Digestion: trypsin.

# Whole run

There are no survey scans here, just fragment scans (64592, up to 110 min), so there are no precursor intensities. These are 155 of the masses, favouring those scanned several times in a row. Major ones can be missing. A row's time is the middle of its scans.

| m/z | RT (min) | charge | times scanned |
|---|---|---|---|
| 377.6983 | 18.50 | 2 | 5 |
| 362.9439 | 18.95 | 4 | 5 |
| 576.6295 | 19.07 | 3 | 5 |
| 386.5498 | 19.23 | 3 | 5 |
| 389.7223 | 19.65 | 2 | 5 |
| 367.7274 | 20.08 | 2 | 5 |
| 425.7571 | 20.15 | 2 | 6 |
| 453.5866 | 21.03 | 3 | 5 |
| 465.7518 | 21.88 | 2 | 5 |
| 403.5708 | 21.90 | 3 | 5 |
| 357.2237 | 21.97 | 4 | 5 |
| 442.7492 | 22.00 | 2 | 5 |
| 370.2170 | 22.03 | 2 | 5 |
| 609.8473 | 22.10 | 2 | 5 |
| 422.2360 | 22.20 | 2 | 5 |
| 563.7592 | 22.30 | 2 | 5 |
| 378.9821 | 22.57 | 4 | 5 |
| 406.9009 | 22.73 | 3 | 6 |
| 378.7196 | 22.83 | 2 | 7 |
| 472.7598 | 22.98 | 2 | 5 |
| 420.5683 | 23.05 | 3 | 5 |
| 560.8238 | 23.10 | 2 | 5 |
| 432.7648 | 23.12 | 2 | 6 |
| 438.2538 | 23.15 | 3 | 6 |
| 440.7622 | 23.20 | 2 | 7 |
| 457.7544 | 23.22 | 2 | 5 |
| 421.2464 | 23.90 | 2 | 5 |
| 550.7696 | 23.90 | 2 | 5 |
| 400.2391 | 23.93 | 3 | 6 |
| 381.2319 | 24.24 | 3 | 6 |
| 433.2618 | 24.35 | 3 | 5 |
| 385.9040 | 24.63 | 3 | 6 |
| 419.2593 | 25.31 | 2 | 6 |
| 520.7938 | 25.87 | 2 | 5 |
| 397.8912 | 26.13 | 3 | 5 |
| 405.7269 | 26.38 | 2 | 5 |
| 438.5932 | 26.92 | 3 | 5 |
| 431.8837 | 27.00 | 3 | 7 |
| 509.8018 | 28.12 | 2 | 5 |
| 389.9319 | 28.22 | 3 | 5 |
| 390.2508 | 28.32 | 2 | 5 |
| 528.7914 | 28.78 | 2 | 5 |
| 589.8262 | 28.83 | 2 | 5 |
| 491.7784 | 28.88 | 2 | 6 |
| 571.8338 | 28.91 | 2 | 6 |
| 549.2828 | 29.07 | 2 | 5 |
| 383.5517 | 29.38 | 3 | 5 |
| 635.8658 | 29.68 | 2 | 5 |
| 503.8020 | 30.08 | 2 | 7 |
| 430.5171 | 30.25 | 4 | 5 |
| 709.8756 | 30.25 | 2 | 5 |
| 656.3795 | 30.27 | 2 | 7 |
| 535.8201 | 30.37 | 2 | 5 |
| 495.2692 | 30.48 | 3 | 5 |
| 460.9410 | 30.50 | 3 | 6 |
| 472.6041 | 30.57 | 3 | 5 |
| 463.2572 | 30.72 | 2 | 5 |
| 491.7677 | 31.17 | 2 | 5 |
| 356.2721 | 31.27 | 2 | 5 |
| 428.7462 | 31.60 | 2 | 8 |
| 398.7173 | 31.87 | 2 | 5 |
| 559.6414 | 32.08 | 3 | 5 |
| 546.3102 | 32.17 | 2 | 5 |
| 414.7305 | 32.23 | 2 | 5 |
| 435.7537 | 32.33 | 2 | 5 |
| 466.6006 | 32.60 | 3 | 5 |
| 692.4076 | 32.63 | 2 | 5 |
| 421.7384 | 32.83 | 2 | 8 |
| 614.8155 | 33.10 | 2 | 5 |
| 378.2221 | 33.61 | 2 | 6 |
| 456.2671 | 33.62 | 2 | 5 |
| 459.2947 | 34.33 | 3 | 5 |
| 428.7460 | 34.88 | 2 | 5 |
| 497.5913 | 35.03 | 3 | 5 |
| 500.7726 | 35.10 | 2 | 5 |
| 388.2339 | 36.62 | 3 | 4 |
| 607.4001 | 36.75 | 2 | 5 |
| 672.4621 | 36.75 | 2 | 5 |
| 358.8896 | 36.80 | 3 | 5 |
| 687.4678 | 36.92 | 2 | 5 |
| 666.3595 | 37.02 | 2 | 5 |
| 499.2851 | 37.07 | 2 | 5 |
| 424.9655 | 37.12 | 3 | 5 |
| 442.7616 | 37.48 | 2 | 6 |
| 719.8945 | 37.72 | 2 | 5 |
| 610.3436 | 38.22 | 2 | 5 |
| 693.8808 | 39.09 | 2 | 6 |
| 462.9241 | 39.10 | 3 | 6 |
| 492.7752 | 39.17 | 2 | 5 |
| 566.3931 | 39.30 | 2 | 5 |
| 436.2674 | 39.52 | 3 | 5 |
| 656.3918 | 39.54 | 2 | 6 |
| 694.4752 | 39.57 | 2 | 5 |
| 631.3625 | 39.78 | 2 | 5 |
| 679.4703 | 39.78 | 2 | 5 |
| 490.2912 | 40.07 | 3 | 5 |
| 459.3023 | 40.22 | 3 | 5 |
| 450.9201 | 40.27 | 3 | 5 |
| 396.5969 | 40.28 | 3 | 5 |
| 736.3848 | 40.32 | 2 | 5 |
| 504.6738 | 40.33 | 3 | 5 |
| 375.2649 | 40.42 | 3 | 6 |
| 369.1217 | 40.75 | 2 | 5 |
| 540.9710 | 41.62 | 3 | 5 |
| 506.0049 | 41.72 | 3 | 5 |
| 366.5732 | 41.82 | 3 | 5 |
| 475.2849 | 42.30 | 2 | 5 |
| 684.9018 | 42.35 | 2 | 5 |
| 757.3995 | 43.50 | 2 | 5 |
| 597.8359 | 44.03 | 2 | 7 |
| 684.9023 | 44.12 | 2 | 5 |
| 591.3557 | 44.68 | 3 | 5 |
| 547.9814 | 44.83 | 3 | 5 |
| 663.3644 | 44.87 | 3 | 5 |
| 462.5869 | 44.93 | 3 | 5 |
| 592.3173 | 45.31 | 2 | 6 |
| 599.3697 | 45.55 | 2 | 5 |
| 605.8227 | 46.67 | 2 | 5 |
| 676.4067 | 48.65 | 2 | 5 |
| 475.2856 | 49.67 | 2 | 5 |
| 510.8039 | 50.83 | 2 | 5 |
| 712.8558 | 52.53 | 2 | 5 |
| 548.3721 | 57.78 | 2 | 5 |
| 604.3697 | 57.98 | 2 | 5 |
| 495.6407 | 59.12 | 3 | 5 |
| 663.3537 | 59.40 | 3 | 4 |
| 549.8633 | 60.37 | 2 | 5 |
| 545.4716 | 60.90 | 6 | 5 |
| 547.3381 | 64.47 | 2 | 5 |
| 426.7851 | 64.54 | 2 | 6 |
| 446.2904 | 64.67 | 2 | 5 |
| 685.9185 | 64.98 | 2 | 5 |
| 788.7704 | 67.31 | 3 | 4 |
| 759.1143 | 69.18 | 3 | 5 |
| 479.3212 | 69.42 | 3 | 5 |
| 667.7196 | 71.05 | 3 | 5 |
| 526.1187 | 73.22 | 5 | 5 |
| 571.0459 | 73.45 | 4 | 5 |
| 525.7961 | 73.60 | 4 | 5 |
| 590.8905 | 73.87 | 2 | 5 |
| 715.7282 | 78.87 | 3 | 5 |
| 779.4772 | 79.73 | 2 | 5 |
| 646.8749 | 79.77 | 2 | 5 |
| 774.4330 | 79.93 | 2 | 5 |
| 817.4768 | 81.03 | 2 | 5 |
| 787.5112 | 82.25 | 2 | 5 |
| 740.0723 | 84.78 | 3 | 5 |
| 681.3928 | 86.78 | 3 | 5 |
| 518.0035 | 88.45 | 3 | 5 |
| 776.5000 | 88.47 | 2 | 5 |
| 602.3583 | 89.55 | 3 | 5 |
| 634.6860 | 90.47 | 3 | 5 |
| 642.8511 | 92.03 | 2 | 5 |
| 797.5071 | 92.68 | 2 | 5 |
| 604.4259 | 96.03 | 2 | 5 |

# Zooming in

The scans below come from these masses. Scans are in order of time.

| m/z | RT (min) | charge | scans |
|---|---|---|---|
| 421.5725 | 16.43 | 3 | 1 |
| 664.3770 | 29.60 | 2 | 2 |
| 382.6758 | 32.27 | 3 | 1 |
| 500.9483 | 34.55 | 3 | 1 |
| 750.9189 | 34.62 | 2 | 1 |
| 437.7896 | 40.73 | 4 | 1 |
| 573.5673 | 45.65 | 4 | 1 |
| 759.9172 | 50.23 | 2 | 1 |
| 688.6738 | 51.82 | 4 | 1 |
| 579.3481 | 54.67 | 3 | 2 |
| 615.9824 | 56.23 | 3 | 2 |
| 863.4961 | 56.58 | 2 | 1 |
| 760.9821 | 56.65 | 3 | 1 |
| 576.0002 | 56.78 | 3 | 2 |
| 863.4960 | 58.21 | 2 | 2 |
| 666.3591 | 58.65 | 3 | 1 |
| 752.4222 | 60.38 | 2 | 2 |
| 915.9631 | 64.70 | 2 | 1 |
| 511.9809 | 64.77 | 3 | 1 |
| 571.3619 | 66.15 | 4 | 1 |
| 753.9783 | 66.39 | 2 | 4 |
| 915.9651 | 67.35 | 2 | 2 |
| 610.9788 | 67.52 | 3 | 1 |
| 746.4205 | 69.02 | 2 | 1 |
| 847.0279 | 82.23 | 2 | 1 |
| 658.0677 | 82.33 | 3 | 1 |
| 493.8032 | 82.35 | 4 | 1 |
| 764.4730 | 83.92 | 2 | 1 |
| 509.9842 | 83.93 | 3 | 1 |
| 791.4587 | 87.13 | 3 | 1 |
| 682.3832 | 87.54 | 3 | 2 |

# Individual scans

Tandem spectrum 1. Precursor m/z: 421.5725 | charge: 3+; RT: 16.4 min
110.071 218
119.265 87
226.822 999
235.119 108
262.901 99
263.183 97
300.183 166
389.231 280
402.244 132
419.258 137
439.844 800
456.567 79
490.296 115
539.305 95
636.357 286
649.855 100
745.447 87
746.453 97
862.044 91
Fragment matches: 110.07 -> Imm-H, 402.24 -> y3, 419.26 -> b1, 490.30 -> b2, 539.31 -> y4, 636.36 -> y5
Sequence: [TMTpro]-NAHPHQVR
Confidence in the match: confident, 99%

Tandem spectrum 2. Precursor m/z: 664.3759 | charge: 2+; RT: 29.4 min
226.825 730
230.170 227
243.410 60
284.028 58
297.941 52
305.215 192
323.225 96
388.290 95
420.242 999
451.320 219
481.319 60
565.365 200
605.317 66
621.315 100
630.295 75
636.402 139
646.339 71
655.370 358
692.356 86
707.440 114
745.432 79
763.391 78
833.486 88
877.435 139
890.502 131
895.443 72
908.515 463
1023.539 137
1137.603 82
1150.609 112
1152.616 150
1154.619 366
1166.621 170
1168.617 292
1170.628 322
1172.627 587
Fragment matches: 305.22 -> whole tag, 420.24 -> b1, 451.32 -> y1, 565.37 -> y2, 636.40 -> y3, 655.37 -> p-H2O++, 692.36 -> b4, 763.39 -> b5, 877.44 -> b6, 890.50 -> y6-H2O, 908.52 -> y6
Sequence: [TMTpro]-DTNGANK[TMTpro]
Confidence in the match: possible, 50%
Alternative assignments: none of these (possible, 50%)

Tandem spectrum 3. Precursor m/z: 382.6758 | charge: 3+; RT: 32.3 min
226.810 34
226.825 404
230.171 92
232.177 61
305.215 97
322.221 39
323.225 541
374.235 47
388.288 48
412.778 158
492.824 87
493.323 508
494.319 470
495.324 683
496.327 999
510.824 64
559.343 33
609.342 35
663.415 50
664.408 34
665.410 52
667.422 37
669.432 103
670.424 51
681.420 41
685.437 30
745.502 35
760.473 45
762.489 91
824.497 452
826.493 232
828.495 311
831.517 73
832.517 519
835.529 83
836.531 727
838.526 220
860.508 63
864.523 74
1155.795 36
Fragment matches: no ion series assigned
Sequence: unassigned

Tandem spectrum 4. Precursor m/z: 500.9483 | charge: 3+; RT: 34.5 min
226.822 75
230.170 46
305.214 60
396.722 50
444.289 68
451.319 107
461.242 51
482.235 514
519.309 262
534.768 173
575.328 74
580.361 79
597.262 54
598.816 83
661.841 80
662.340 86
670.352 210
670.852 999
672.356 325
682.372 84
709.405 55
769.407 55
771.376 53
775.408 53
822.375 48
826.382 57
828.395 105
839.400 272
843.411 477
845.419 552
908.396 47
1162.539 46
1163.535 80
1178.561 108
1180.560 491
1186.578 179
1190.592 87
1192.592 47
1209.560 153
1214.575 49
Fragment matches: 305.21 -> whole tag, 396.72 -> b4++, 451.32 -> y1, 461.24 -> b5++, 575.33 -> b2-NH3, 580.36 -> y2, 709.41 -> y3, 775.41 -> b4-NH3
Sequence: [TMTpro]-RMAEEEK[TMTpro]
Confidence in the match: probable, 90%

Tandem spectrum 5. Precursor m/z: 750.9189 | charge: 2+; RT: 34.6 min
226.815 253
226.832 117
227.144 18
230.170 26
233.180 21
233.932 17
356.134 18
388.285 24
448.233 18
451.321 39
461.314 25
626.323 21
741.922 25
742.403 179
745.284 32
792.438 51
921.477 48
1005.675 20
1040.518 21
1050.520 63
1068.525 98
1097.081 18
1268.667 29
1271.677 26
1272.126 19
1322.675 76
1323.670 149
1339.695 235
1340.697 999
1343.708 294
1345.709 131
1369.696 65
Fragment matches: 451.32 -> y1, 461.31 -> b1, 741.92 -> p-H2O++, 742.40 -> p-NH3++, 792.44 -> b4, 921.48 -> b5, 1040.52 -> y6, 1050.52 -> b6
Sequence: [TMTpro]-RMAEEEK[TMTpro]
Confidence in the match: probable, 90%

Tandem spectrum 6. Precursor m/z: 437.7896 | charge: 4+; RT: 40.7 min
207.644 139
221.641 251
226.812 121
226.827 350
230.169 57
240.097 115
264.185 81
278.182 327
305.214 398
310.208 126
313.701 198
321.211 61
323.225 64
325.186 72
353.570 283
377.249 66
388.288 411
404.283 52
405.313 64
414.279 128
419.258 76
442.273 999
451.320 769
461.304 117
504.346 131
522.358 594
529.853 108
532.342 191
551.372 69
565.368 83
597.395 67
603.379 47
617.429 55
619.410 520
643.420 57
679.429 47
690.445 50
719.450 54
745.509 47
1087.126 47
Fragment matches: 221.64 -> b1++, 278.18 -> b2++, 305.21 -> whole tag, 310.21 -> y3++, 313.70 -> b3++, 353.57 -> b4+++, 377.25 -> b5+++, 414.28 -> a1, 442.27 -> b1, 451.32 -> y1, 504.35 -> y2-H2O, 522.36 -> y2, 529.85 -> b4++, 565.37 -> b5++, 597.40 -> y6++, 617.43 -> internal-LAK[TMTpro], 619.41 -> y3, 690.45 -> y4
Sequence: [TMTpro]-HLAK[TMTpro]APAK[TMTpro]
Confidence in the match: confident, 99%

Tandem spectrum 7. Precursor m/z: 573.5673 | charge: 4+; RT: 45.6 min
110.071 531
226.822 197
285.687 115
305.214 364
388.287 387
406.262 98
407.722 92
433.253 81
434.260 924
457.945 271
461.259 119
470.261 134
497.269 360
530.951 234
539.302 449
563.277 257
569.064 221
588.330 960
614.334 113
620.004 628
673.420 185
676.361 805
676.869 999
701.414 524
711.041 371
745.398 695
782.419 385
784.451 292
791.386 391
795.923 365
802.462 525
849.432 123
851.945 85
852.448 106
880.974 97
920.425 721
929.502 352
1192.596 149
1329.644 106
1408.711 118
Fragment matches: 110.07 -> Imm-H, 305.21 -> whole tag, 406.26 -> a1, 434.26 -> b1, 457.95 -> b7+++, 461.26 -> b6-H2O++, 470.26 -> b6++, 497.27 -> y10+++, 530.95 -> y11+++, 539.30 -> b9+++, 563.28 -> y5, 569.06 -> p-H2O++++, 588.33 -> b3, 620.00 -> b11+++, 673.42 -> a4, 676.36 -> y6, 676.87 -> y9++, 701.41 -> b4, 745.40 -> y10++, 784.45 -> b5-H2O, 791.39 -> y7, 795.92 -> y11++, 802.46 -> b5, 880.97 -> y13++, 920.43 -> y8
Sequence: [TMTpro]-EPGLTHK[TMTpro]EDLETGTR
Confidence in the match: confident, 99%

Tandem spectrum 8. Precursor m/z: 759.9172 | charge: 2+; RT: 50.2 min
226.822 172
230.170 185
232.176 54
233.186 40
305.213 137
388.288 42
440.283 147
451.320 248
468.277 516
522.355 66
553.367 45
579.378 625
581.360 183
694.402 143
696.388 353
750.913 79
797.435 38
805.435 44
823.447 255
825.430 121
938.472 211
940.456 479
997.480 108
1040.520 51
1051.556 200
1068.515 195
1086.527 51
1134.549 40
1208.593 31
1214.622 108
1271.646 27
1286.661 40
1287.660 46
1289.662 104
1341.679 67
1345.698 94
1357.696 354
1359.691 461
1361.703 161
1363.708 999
Fragment matches: 305.21 -> whole tag, 440.28 -> a1, 451.32 -> y1, 468.28 -> b1, 522.36 -> y2, 553.37 -> a2, 579.38 -> y3, 581.36 -> b2, 694.40 -> y4, 696.39 -> b3, 750.91 -> p-H2O++, 797.44 -> a4, 805.44 -> y5-H2O, 823.45 -> y5, 825.43 -> b4, 938.47 -> y6, 940.46 -> b5, 997.48 -> b6, 1040.52 -> a7, 1051.56 -> y7, 1068.52 -> b7
Sequence: [TMTpro]-YIDEDGAK[TMTpro]
Confidence in the match: confident, 99%

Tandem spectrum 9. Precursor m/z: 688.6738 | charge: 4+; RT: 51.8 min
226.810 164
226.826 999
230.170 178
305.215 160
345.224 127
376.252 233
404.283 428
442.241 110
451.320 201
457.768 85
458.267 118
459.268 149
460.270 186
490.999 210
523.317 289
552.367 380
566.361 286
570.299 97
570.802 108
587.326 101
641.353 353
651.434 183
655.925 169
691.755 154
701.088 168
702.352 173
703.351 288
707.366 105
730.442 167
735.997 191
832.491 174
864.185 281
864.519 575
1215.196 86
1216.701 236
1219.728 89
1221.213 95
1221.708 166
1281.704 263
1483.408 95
Fragment matches: 305.22 -> whole tag, 451.32 -> y1, 491.00 -> b5+++, 552.37 -> y2, 641.35 -> y9++, 651.43 -> y3, 701.09 -> b11+++, 736.00 -> b5++, 1281.70 -> y9
Sequence: [TMTpro]-K[TMTpro]TVTK[TMTpro]PPSEGYVTK[TMTpro]
Confidence in the match: probable, 90%

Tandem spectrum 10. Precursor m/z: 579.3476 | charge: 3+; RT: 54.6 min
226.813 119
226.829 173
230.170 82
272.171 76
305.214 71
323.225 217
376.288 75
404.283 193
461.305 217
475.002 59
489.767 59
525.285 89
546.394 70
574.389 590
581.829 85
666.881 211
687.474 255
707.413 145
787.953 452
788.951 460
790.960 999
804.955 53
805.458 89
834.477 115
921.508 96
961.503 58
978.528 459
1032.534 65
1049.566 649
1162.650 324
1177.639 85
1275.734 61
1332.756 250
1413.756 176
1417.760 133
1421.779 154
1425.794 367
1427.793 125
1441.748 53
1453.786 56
Fragment matches: 305.21 -> whole tag, 376.29 -> a1, 404.28 -> b1, 461.31 -> b2, 525.29 -> y7++, 546.39 -> a3, 574.39 -> b3, 581.83 -> y8++, 666.88 -> y10++, 687.47 -> b4, 1032.53 -> y7-NH3, 1049.57 -> y7, 1162.65 -> y8, 1275.73 -> y9, 1332.76 -> y10
Sequence: [TMTpro]-VGLIGYGYASK[TMTpro]
Confidence in the match: probable, 85%
Alternative assignments: none of these (unlikely, 15%)

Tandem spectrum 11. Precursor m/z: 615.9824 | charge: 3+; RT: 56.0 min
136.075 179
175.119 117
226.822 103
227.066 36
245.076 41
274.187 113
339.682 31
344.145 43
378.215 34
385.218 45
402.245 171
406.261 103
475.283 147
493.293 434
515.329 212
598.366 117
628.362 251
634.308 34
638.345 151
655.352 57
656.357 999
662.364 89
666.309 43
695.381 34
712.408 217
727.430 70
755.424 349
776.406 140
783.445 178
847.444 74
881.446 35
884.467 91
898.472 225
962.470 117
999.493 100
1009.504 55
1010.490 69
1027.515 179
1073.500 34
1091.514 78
Fragment matches: 136.08 -> Imm-Y, 175.12 -> y1, 227.07 -> internal-ED-H2O, 245.08 -> internal-ED, 274.19 -> y2, 344.15 -> internal-VED, 385.22 -> y3-NH3, 402.25 -> y3, 406.26 -> b1, 475.28 -> b2-H2O, 493.29 -> b2, 515.33 -> y4, 598.37 -> y5-CH4SO, 628.36 -> a3, 638.35 -> b3-H2O, 656.36 -> b3, 662.36 -> y5, 712.41 -> y6-CH4SO, 727.43 -> a4, 755.42 -> b4, 776.41 -> y6, 783.45 -> y7-CH4SO, 847.44 -> y7, 884.47 -> b5, 898.47 -> y8-CH4SO, 962.47 -> y8, 999.49 -> b6, 1027.52 -> y9-CH4SO, 1073.50 -> y9-H2O, 1091.51 -> y9
Sequence: [TMTpro]-TSYVEDANM[Oxidation]LQVR
Confidence in the match: confident, 99%

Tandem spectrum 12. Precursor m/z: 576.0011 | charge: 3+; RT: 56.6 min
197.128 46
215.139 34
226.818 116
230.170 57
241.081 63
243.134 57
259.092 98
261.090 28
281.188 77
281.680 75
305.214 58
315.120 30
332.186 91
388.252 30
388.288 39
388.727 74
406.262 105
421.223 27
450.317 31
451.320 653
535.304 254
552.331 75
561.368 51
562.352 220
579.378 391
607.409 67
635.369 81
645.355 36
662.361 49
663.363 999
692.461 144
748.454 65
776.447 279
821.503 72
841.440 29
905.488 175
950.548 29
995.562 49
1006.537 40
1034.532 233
Fragment matches: 215.14 -> internal-IE-CO, 241.08 -> internal-EE-H2O, 243.13 -> internal-IE, 259.09 -> internal-EE, 281.68 -> y2-NH3++, 305.21 -> whole tag, 406.26 -> b1, 451.32 -> y1, 535.30 -> b2, 561.37 -> y2-H2O, 562.35 -> y2-NH3, 579.38 -> y2, 635.37 -> a3, 645.36 -> b3-H2O, 663.36 -> b3, 692.46 -> y3, 748.45 -> a4, 776.45 -> b4, 821.50 -> y4, 905.49 -> b5, 950.55 -> y5, 1006.54 -> a6, 1034.53 -> b6
Sequence: [TMTpro]-TQ[Deamidated]QIEELQK[TMTpro]
Confidence in the match: confident, 98%

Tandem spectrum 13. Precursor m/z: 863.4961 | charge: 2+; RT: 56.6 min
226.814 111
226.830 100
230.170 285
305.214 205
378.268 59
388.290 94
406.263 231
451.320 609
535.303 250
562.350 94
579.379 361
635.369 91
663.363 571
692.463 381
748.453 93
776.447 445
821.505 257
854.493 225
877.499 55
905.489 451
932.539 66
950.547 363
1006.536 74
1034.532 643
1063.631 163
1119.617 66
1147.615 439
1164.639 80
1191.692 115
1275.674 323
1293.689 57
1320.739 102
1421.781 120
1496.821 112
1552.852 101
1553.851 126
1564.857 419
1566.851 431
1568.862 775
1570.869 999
Same neutral mass as scan 12, in a different charge state and at about the same time. Recurring here: scan 12's b4, b5, b6, y1, y2, y3, y4 and y5.
Fragment matches: 305.21 -> whole tag, 378.27 -> a1, 406.26 -> b1, 451.32 -> y1, 535.30 -> b2, 562.35 -> y2-NH3, 579.38 -> y2, 635.37 -> a3, 663.36 -> b3, 692.46 -> y3, 748.45 -> a4, 776.45 -> b4, 821.51 -> y4, 854.49 -> p-H2O++, 877.50 -> a5, 905.49 -> b5, 932.54 -> y5-H2O, 950.55 -> y5, 1006.54 -> a6, 1034.53 -> b6, 1063.63 -> y6, 1119.62 -> a7, 1147.62 -> b7, 1191.69 -> y7, 1275.67 -> b8, 1320.74 -> y8
Sequence: [TMTpro]-TQ[Deamidated]QIEELQK[TMTpro]
Confidence in the match: confident, 99%

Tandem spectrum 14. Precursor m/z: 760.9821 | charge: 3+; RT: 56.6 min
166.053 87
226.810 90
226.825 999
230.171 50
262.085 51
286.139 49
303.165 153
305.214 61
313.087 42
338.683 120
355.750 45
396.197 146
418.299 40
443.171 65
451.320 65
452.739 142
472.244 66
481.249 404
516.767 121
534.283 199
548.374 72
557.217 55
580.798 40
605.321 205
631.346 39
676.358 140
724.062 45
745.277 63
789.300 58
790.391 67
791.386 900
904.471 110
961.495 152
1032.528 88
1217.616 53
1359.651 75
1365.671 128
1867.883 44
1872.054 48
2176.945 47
Fragment matches: no ion series assigned
Sequence: unidentified

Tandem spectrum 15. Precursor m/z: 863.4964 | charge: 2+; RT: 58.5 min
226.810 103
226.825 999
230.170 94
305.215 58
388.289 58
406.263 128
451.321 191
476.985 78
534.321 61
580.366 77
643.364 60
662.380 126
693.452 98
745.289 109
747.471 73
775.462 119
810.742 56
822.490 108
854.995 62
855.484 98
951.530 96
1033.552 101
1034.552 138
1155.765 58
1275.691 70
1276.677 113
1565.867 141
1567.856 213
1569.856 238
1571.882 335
The same precursor as scan 13, but 2 min later. A modification may sit on another residue here, which would move the fragments between the two sites. The peaks in common include scan 13's b1, b8 and y1.
Fragment matches: 305.22 -> whole tag, 406.26 -> b1, 451.32 -> y1, 534.32 -> b2, 580.37 -> y2, 662.38 -> b3, 693.45 -> y3, 747.47 -> a4, 775.46 -> b4, 822.49 -> y4, 855.00 -> p-NH3++, 951.53 -> y5, 1033.55 -> b6, 1275.69 -> b8
Sequence: [TMTpro]-TQQIEELQ[Deamidated]K[TMTpro]
Confidence in the match: confident, 99%

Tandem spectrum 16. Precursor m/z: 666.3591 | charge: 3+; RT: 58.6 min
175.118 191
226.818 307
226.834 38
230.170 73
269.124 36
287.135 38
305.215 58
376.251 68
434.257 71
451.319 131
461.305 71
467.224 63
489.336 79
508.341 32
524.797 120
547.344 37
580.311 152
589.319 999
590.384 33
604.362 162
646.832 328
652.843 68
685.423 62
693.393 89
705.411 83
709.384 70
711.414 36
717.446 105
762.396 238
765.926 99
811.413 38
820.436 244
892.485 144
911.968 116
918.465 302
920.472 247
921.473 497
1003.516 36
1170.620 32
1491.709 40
Fragment matches: 175.12 -> y1, 287.14 -> y2-NH3, 305.22 -> whole tag, 376.25 -> b1, 467.22 -> y3, 489.34 -> b2, 524.80 -> y8++, 580.31 -> y4, 589.32 -> y9++, 590.38 -> b3, 646.83 -> y10++, 652.84 -> b9++, 693.39 -> y5, 705.41 -> b4, 709.38 -> b10++, 765.93 -> b11++, 811.41 -> y13++, 820.44 -> b5, 892.49 -> y7, 1491.71 -> y12-NH3
Sequence: [TMTpro]-ALTDDERAQLLYER
Confidence in the match: confident, 99%

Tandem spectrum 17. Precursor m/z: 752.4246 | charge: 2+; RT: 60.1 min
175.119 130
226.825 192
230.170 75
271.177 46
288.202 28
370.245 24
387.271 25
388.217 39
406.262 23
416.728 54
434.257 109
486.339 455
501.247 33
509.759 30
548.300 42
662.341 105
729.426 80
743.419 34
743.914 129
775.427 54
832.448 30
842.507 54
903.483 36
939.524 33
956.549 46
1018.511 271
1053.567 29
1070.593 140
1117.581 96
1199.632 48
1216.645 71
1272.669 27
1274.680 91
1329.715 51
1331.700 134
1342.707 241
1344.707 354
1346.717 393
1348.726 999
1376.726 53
Fragment matches: 175.12 -> y1, 271.18 -> y2-NH3, 288.20 -> y2, 370.25 -> y3-NH3, 387.27 -> y3, 406.26 -> a1, 434.26 -> b1, 486.34 -> y4, 548.30 -> b2, 662.34 -> b3, 729.43 -> y7, 743.42 -> p-H2O++, 743.91 -> p-NH3++, 775.43 -> b4, 832.45 -> b5, 842.51 -> y8, 903.48 -> b6, 939.52 -> y9-NH3, 956.55 -> y9, 1018.51 -> b7, 1053.57 -> y10-NH3, 1070.59 -> y10, 1117.58 -> b8, 1199.63 -> b9-NH3, 1216.65 -> b9
Sequence: [TMTpro]-ENNLGADVVLR
Confidence in the match: confident, 99%

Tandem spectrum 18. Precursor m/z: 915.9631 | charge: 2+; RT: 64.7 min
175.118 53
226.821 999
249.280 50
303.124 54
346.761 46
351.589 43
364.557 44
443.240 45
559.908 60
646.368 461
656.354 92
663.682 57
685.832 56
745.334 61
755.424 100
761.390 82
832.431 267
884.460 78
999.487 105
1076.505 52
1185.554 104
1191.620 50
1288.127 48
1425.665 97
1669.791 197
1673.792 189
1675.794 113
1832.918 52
Compared with scan 11, this peptide measures about 15.01 Da lighter. Recurring here: that scan's b3, b4, b5, b6 and y1. Shifted by that mass: that scan's y6 to 761.39, y7 to 832.43, y9 to 1076.51.
Fragment matches: 175.12 -> y1, 646.37 -> y5, 656.35 -> b3, 755.42 -> b4, 761.39 -> y6, 832.43 -> y7, 884.46 -> b5, 999.49 -> b6, 1076.51 -> y9, 1185.55 -> b8, 1425.67 -> y12
Sequence: [TMTpro]-TSYVEDAN[Deamidated]MLQVR
Confidence in the match: confident, 99%

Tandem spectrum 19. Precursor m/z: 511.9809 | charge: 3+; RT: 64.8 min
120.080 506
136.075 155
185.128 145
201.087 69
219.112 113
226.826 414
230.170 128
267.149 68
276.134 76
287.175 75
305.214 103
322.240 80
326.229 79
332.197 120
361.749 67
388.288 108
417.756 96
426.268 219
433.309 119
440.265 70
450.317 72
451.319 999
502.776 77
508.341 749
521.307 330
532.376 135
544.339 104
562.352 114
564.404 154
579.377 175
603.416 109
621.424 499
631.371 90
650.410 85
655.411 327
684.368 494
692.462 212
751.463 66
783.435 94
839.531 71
Fragment matches: 120.08 -> Imm-F, 305.21 -> whole tag, 433.31 -> y1-H2O, 440.27 -> b5++, 451.32 -> y1, 508.34 -> y2, 532.38 -> b2, 603.42 -> b3, 655.41 -> y3
Sequence: K[TMTpro]VAEFFGK[TMTpro]
Confidence in the match: possible, 60%
Alternative assignments: [TMTpro]-KVAEFFGK[TMTpro] (unlikely, 20%); none of these (unlikely, 20%)

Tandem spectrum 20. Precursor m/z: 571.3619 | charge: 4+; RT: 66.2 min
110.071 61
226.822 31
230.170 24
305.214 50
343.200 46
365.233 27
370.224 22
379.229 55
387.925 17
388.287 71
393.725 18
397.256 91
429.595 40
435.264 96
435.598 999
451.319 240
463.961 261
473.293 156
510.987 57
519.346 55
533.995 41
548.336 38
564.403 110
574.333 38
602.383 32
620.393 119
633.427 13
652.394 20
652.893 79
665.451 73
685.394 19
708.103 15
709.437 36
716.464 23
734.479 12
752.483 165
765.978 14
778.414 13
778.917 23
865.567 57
Fragment matches: 110.07 -> Imm-H, 305.21 -> whole tag, 370.22 -> b4-H2O++, 379.23 -> b4++, 397.26 -> b5+++, 435.60 -> b6+++, 451.32 -> y1, 473.29 -> b7+++, 510.99 -> b8+++, 519.35 -> b2, 548.34 -> internal-K[TMTpro]D, 564.40 -> y2, 602.38 -> b3-H2O, 620.39 -> b3, 652.89 -> b6++, 665.45 -> y3, 685.39 -> internal-HK[TMTpro]D, 709.44 -> b7++, 734.48 -> y4-H2O, 752.48 -> y4, 765.98 -> b8++, 865.57 -> y5
Sequence: [TMTpro]-TLTHK[TMTpro]DILSTIK[TMTpro]
Confidence in the match: confident, 99%

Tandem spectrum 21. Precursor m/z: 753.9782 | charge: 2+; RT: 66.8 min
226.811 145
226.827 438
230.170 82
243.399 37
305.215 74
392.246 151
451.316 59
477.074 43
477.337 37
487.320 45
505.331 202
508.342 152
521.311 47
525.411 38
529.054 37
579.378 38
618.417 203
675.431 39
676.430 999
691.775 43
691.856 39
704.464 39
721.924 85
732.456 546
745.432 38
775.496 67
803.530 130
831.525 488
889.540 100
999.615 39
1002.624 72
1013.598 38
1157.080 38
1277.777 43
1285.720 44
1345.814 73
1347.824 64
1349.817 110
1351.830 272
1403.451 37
Fragment matches: 305.22 -> whole tag, 392.25 -> b1, 451.32 -> y1, 477.34 -> a2, 487.32 -> b2-H2O, 505.33 -> b2, 508.34 -> y2, 579.38 -> y3, 618.42 -> b3, 676.43 -> y4, 704.46 -> a4, 732.46 -> b4, 775.50 -> y5, 803.53 -> a5, 831.53 -> b5, 889.54 -> y6, 999.62 -> b7, 1002.62 -> y7
Sequence: [TMTpro]-SLLNVPAGK[TMTpro]
Confidence in the match: confident, 99%

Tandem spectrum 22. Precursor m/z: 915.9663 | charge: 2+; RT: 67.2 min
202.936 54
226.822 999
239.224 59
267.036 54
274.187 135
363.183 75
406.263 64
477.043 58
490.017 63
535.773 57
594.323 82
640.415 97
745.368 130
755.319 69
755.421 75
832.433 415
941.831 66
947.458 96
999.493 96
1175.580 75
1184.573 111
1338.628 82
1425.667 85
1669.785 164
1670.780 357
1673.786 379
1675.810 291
Same precursor as scan 18, but 2 min later. A modification may sit on another residue here, which would move the fragments between the two sites. The peaks in common include scan 18's b4, b6, y7 and y12.
Fragment matches: 274.19 -> y2, 406.26 -> b1, 755.42 -> b4, 832.43 -> y7, 947.46 -> y8, 999.49 -> b6, 1175.58 -> y10, 1184.57 -> b8, 1338.63 -> y11, 1425.67 -> y12
Sequence: [TMTpro]-TSYVEDANMLQ[Deamidated]VR
Confidence in the match: probable, 90%

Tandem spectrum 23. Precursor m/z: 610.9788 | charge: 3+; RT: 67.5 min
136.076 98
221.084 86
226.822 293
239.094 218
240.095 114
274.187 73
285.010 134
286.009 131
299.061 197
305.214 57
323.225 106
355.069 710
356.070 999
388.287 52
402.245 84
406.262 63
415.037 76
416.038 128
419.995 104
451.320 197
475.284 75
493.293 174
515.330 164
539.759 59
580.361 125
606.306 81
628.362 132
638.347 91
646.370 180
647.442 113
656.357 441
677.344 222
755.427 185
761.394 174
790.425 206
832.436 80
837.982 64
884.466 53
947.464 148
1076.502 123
Same neutral mass as scan 18, in a different charge state, but 3 min later. Recurring here: that scan's b3, b4, b5, y5, y6, y7 and y9.
Fragment matches: 136.08 -> Imm-Y, 274.19 -> y2, 305.21 -> whole tag, 402.25 -> y3, 406.26 -> b1, 475.28 -> b2-H2O, 493.29 -> b2, 515.33 -> y4, 628.36 -> a3, 638.35 -> b3-H2O, 646.37 -> y5, 656.36 -> b3, 755.43 -> b4, 761.39 -> y6, 832.44 -> y7, 884.47 -> b5, 947.46 -> y8, 1076.50 -> y9
Sequence: [TMTpro]-TSYVEDAN[Deamidated]MLQVR
Confidence in the match: confident, 99%

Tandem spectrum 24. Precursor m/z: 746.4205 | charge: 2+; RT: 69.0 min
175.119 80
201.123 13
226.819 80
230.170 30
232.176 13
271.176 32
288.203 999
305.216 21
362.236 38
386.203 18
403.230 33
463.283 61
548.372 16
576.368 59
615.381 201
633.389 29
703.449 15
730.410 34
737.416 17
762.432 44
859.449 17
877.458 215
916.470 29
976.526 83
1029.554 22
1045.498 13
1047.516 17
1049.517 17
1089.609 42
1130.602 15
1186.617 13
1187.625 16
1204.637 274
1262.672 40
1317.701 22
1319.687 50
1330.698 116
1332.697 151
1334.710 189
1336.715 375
Fragment matches: 175.12 -> y1, 271.18 -> y2-NH3, 288.20 -> y2, 305.22 -> whole tag, 362.24 -> b1, 386.20 -> y3-NH3, 403.23 -> y3, 463.28 -> b2, 548.37 -> a3, 576.37 -> b3, 615.38 -> y5, 633.39 -> b4, 730.41 -> y6, 737.42 -> p-H2O++, 762.43 -> b5, 859.45 -> y7, 877.46 -> b6, 916.47 -> y8, 976.53 -> b7, 1029.55 -> y9, 1089.61 -> b8, 1130.60 -> y10, 1186.62 -> b9-H2O, 1187.63 -> b9-H2O isotope, 1204.64 -> b9
Sequence: [TMTpro]-GTLGQ[Deamidated]DVIDIR
Confidence in the match: confident, 99%

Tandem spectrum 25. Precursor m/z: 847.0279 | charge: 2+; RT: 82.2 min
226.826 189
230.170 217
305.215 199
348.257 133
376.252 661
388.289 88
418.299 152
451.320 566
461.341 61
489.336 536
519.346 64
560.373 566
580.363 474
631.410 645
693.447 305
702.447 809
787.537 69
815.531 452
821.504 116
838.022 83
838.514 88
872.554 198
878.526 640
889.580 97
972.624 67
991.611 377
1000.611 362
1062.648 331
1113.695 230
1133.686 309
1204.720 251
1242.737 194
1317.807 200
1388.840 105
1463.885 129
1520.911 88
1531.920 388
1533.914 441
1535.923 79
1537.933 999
Fragment matches: 305.22 -> whole tag, 348.26 -> a1, 376.25 -> b1, 451.32 -> y1, 461.34 -> a2, 489.34 -> b2, 560.37 -> b3, 580.36 -> y2, 631.41 -> b4, 693.45 -> y3, 702.45 -> b5, 787.54 -> a6, 815.53 -> b6, 821.50 -> y4, 838.02 -> p-H2O++, 838.51 -> p-NH3++, 872.55 -> b7, 878.53 -> y5, 991.61 -> y6, 1000.61 -> b8, 1062.65 -> y7, 1113.70 -> b9, 1133.69 -> y8, 1204.72 -> y9, 1242.74 -> b10, 1317.81 -> y10
Sequence: [TMTpro]-ALAAALGQIEK[TMTpro]
Confidence in the match: confident, 99%

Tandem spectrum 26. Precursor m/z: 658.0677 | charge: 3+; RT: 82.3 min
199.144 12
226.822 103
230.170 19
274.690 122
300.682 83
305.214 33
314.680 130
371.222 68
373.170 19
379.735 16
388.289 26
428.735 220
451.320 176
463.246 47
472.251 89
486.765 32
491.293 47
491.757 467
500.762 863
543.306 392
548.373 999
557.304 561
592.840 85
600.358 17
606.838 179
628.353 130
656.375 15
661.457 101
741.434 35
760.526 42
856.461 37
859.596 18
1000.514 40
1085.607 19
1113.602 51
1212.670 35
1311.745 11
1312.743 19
Fragment matches: 199.14 -> internal-VV, 274.69 -> y2++, 305.21 -> whole tag, 314.68 -> b2++, 371.22 -> b3++, 373.17 -> internal-LDSG, 428.74 -> b4++, 451.32 -> y1, 463.25 -> b5-H2O++, 472.25 -> b5++, 491.29 -> b1, 491.76 -> b6-H2O++, 500.76 -> b6++, 548.37 -> y2, 557.30 -> b7++, 600.36 -> a2, 606.84 -> b8++, 628.35 -> b2, 656.38 -> b9++, 661.46 -> y3, 741.43 -> b3, 760.53 -> y4, 856.46 -> b4, 859.60 -> y5, 1000.51 -> b6, 1085.61 -> a7, 1113.60 -> b7, 1212.67 -> b8, 1311.75 -> b9
Sequence: [TMTpro]-WHLDSGLVVIPK[TMTpro]
Confidence in the match: confident, 99%

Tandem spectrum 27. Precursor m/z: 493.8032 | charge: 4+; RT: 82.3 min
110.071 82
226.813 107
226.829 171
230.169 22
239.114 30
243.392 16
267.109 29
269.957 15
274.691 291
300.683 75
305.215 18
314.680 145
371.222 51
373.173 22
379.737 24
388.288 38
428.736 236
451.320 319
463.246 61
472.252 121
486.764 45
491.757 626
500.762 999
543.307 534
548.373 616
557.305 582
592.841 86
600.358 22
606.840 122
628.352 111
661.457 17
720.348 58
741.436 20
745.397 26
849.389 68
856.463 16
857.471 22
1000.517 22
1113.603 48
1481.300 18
Same neutral mass as scan 26, in a different charge state and at about the same time. Shared peaks include scan 26's b6++, b7, b7++, b8++, y1, y2, y2++ and y3.
Fragment matches: 110.07 -> Imm-H, 274.69 -> y2++, 305.22 -> whole tag, 314.68 -> b2++, 371.22 -> b3++, 373.17 -> internal-LDSG, 428.74 -> b4++, 451.32 -> y1, 463.25 -> b5-H2O++, 472.25 -> b5++, 491.76 -> b6-H2O++, 500.76 -> b6++, 548.37 -> y2, 557.31 -> b7++, 600.36 -> a2, 606.84 -> b8++, 628.35 -> b2, 661.46 -> y3, 741.44 -> b3, 856.46 -> b4, 1000.52 -> b6, 1113.60 -> b7
Sequence: [TMTpro]-WHLDSGLVVIPK[TMTpro]
Confidence in the match: confident, 99%

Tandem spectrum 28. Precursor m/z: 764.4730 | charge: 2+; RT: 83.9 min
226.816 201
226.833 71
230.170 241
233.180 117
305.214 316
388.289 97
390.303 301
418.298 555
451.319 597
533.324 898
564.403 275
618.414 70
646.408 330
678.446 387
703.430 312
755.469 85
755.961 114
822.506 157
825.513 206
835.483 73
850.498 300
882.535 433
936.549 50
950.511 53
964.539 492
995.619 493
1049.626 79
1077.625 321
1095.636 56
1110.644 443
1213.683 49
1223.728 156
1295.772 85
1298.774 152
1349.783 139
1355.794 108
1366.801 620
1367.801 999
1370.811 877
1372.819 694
Fragment matches: 305.21 -> whole tag, 390.30 -> a1, 418.30 -> b1, 451.32 -> y1, 533.32 -> b2, 564.40 -> y2, 618.41 -> a3, 646.41 -> b3, 678.45 -> y3, 703.43 -> b4, 755.47 -> p-H2O++, 755.96 -> p-NH3++, 822.51 -> a5, 825.51 -> y4, 850.50 -> b5, 882.54 -> y5, 936.55 -> a6, 964.54 -> b6, 995.62 -> y6, 1049.63 -> a7, 1077.63 -> b7, 1110.64 -> y7
Sequence: [TMTpro]-IDLGFNLK[TMTpro]
Confidence in the match: confident, 99%

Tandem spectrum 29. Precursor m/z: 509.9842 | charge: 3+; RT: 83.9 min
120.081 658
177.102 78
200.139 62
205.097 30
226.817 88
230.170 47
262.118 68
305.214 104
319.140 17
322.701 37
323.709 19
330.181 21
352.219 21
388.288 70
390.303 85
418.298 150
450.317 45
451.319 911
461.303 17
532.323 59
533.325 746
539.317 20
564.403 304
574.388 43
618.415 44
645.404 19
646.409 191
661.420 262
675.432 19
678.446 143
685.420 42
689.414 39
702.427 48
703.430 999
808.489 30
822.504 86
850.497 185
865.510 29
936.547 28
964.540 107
The same neutral mass as scan 28, at another charge and at about the same time. Shared peaks include that scan's b2, b3, b4, b5, b6, y1, y2 and y3.
Fragment matches: 120.08 -> Imm-F, 177.10 -> internal-GF-CO, 205.10 -> internal-GF, 262.12 -> internal-FN, 305.21 -> whole tag, 319.14 -> internal-GFN, 390.30 -> a1, 418.30 -> b1, 451.32 -> y1, 533.33 -> b2, 564.40 -> y2, 618.42 -> a3, 646.41 -> b3, 661.42 -> y3-NH3, 675.43 -> a4, 678.45 -> y3, 685.42 -> b4-H2O, 703.43 -> b4, 808.49 -> y4-NH3, 822.50 -> a5, 850.50 -> b5, 865.51 -> y5-NH3, 936.55 -> a6, 964.54 -> b6
Sequence: [TMTpro]-IDLGFNLK[TMTpro]
Confidence in the match: confident, 99%

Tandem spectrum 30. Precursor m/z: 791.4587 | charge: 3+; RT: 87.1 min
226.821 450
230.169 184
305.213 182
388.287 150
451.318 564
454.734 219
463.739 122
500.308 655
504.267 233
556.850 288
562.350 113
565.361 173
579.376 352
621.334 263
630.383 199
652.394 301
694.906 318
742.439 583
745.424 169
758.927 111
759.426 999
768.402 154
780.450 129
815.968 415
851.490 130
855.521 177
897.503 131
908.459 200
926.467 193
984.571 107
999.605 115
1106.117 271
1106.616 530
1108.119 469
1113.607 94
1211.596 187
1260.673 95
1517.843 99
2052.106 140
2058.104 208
Fragment matches: 305.21 -> whole tag, 451.32 -> y1, 500.31 -> b3++, 556.85 -> b4++, 562.35 -> y2-NH3, 579.38 -> y2, 630.38 -> b5++, 694.91 -> b6++, 742.44 -> y3, 759.43 -> b7++, 815.97 -> b8++, 855.52 -> y4, 897.50 -> b9++, 984.57 -> y5, 999.61 -> b3, 1113.61 -> y6, 1260.67 -> y7, 1517.84 -> b7
Sequence: [TMTpro]-FK[TMTpro]DIFEEIYQK[TMTpro]
Confidence in the match: confident, 99%
Probably co-isolated: [TMTpro]-ANMFGTVADYFAQSNK[TMTpro] [z=3] - 565.36 -> y2, 621.33 -> b3, 652.39 -> y3, 768.40 -> b4, 780.45 -> y4, 851.49 -> y5, 926.47 -> b6, 1211.60 -> b9

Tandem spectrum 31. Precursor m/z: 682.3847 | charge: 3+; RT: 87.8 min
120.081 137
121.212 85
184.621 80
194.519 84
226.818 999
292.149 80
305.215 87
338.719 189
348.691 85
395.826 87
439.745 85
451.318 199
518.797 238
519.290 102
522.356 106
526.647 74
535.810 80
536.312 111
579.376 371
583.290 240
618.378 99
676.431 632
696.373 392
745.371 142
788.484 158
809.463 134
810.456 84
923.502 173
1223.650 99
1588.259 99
Fragment matches: 120.08 -> Imm-F, 305.22 -> whole tag, 338.72 -> y4++, 451.32 -> y1, 519.29 -> b2-CH4SO, 522.36 -> y2, 579.38 -> y3, 583.29 -> b2, 676.43 -> y4, 696.37 -> b3, 809.46 -> b4, 923.50 -> b5
Sequence: [TMTpro]-M[Oxidation]MILNLADFPGAK[TMTpro]
Confidence in the match: possible, 60%
Alternative assignments: [TMTpro]-MM[Oxidation]ILNLADFPGAK[TMTpro] (possible, 40%)

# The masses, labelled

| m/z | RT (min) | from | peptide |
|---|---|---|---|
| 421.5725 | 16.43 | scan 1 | [TMTpro]-NAHPHQVR |
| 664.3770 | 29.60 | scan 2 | [TMTpro]-DTNGANK[TMTpro] (uncertain) |
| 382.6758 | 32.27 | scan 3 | unknown |
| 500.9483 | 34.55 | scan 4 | [TMTpro]-RMAEEEK[TMTpro] |
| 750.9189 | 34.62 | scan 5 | [TMTpro]-RMAEEEK[TMTpro] |
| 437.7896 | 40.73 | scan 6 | [TMTpro]-HLAK[TMTpro]APAK[TMTpro] |
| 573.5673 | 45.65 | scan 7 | [TMTpro]-EPGLTHK[TMTpro]EDLETGTR |
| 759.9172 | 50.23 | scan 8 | [TMTpro]-YIDEDGAK[TMTpro] |
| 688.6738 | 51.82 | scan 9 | [TMTpro]-K[TMTpro]TVTK[TMTpro]PPSEGYVTK[TMTpro] |
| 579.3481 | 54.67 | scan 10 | [TMTpro]-VGLIGYGYASK[TMTpro] |
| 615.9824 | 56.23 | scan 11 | [TMTpro]-TSYVEDANM[Oxidation]LQVR |
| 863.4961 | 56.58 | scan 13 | [TMTpro]-TQ[Deamidated]QIEELQK[TMTpro] |
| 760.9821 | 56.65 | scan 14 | unknown |
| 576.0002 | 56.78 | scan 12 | [TMTpro]-TQ[Deamidated]QIEELQK[TMTpro] |
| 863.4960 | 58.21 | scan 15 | [TMTpro]-TQQIEELQ[Deamidated]K[TMTpro] |
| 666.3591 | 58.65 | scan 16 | [TMTpro]-ALTDDERAQLLYER |
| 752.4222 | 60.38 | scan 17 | [TMTpro]-ENNLGADVVLR |
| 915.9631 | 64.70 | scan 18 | [TMTpro]-TSYVEDAN[Deamidated]MLQVR |
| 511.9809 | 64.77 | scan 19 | K[TMTpro]VAEFFGK[TMTpro] (uncertain) |
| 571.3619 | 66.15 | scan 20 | [TMTpro]-TLTHK[TMTpro]DILSTIK[TMTpro] |
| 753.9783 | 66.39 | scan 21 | [TMTpro]-SLLNVPAGK[TMTpro] |
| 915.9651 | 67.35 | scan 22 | [TMTpro]-TSYVEDANMLQ[Deamidated]VR |
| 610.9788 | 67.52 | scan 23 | [TMTpro]-TSYVEDAN[Deamidated]MLQVR |
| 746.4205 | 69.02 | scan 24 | [TMTpro]-GTLGQ[Deamidated]DVIDIR |
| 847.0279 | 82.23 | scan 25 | [TMTpro]-ALAAALGQIEK[TMTpro] |
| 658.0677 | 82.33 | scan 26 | [TMTpro]-WHLDSGLVVIPK[TMTpro] |
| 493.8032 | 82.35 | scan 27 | [TMTpro]-WHLDSGLVVIPK[TMTpro] |
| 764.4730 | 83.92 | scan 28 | [TMTpro]-IDLGFNLK[TMTpro] |
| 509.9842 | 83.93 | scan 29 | [TMTpro]-IDLGFNLK[TMTpro] |
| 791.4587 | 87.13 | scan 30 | [TMTpro]-FK[TMTpro]DIFEEIYQK[TMTpro] |
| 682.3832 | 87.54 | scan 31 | [TMTpro]-M[Oxidation]MILNLADFPGAK[TMTpro] (site uncertain) |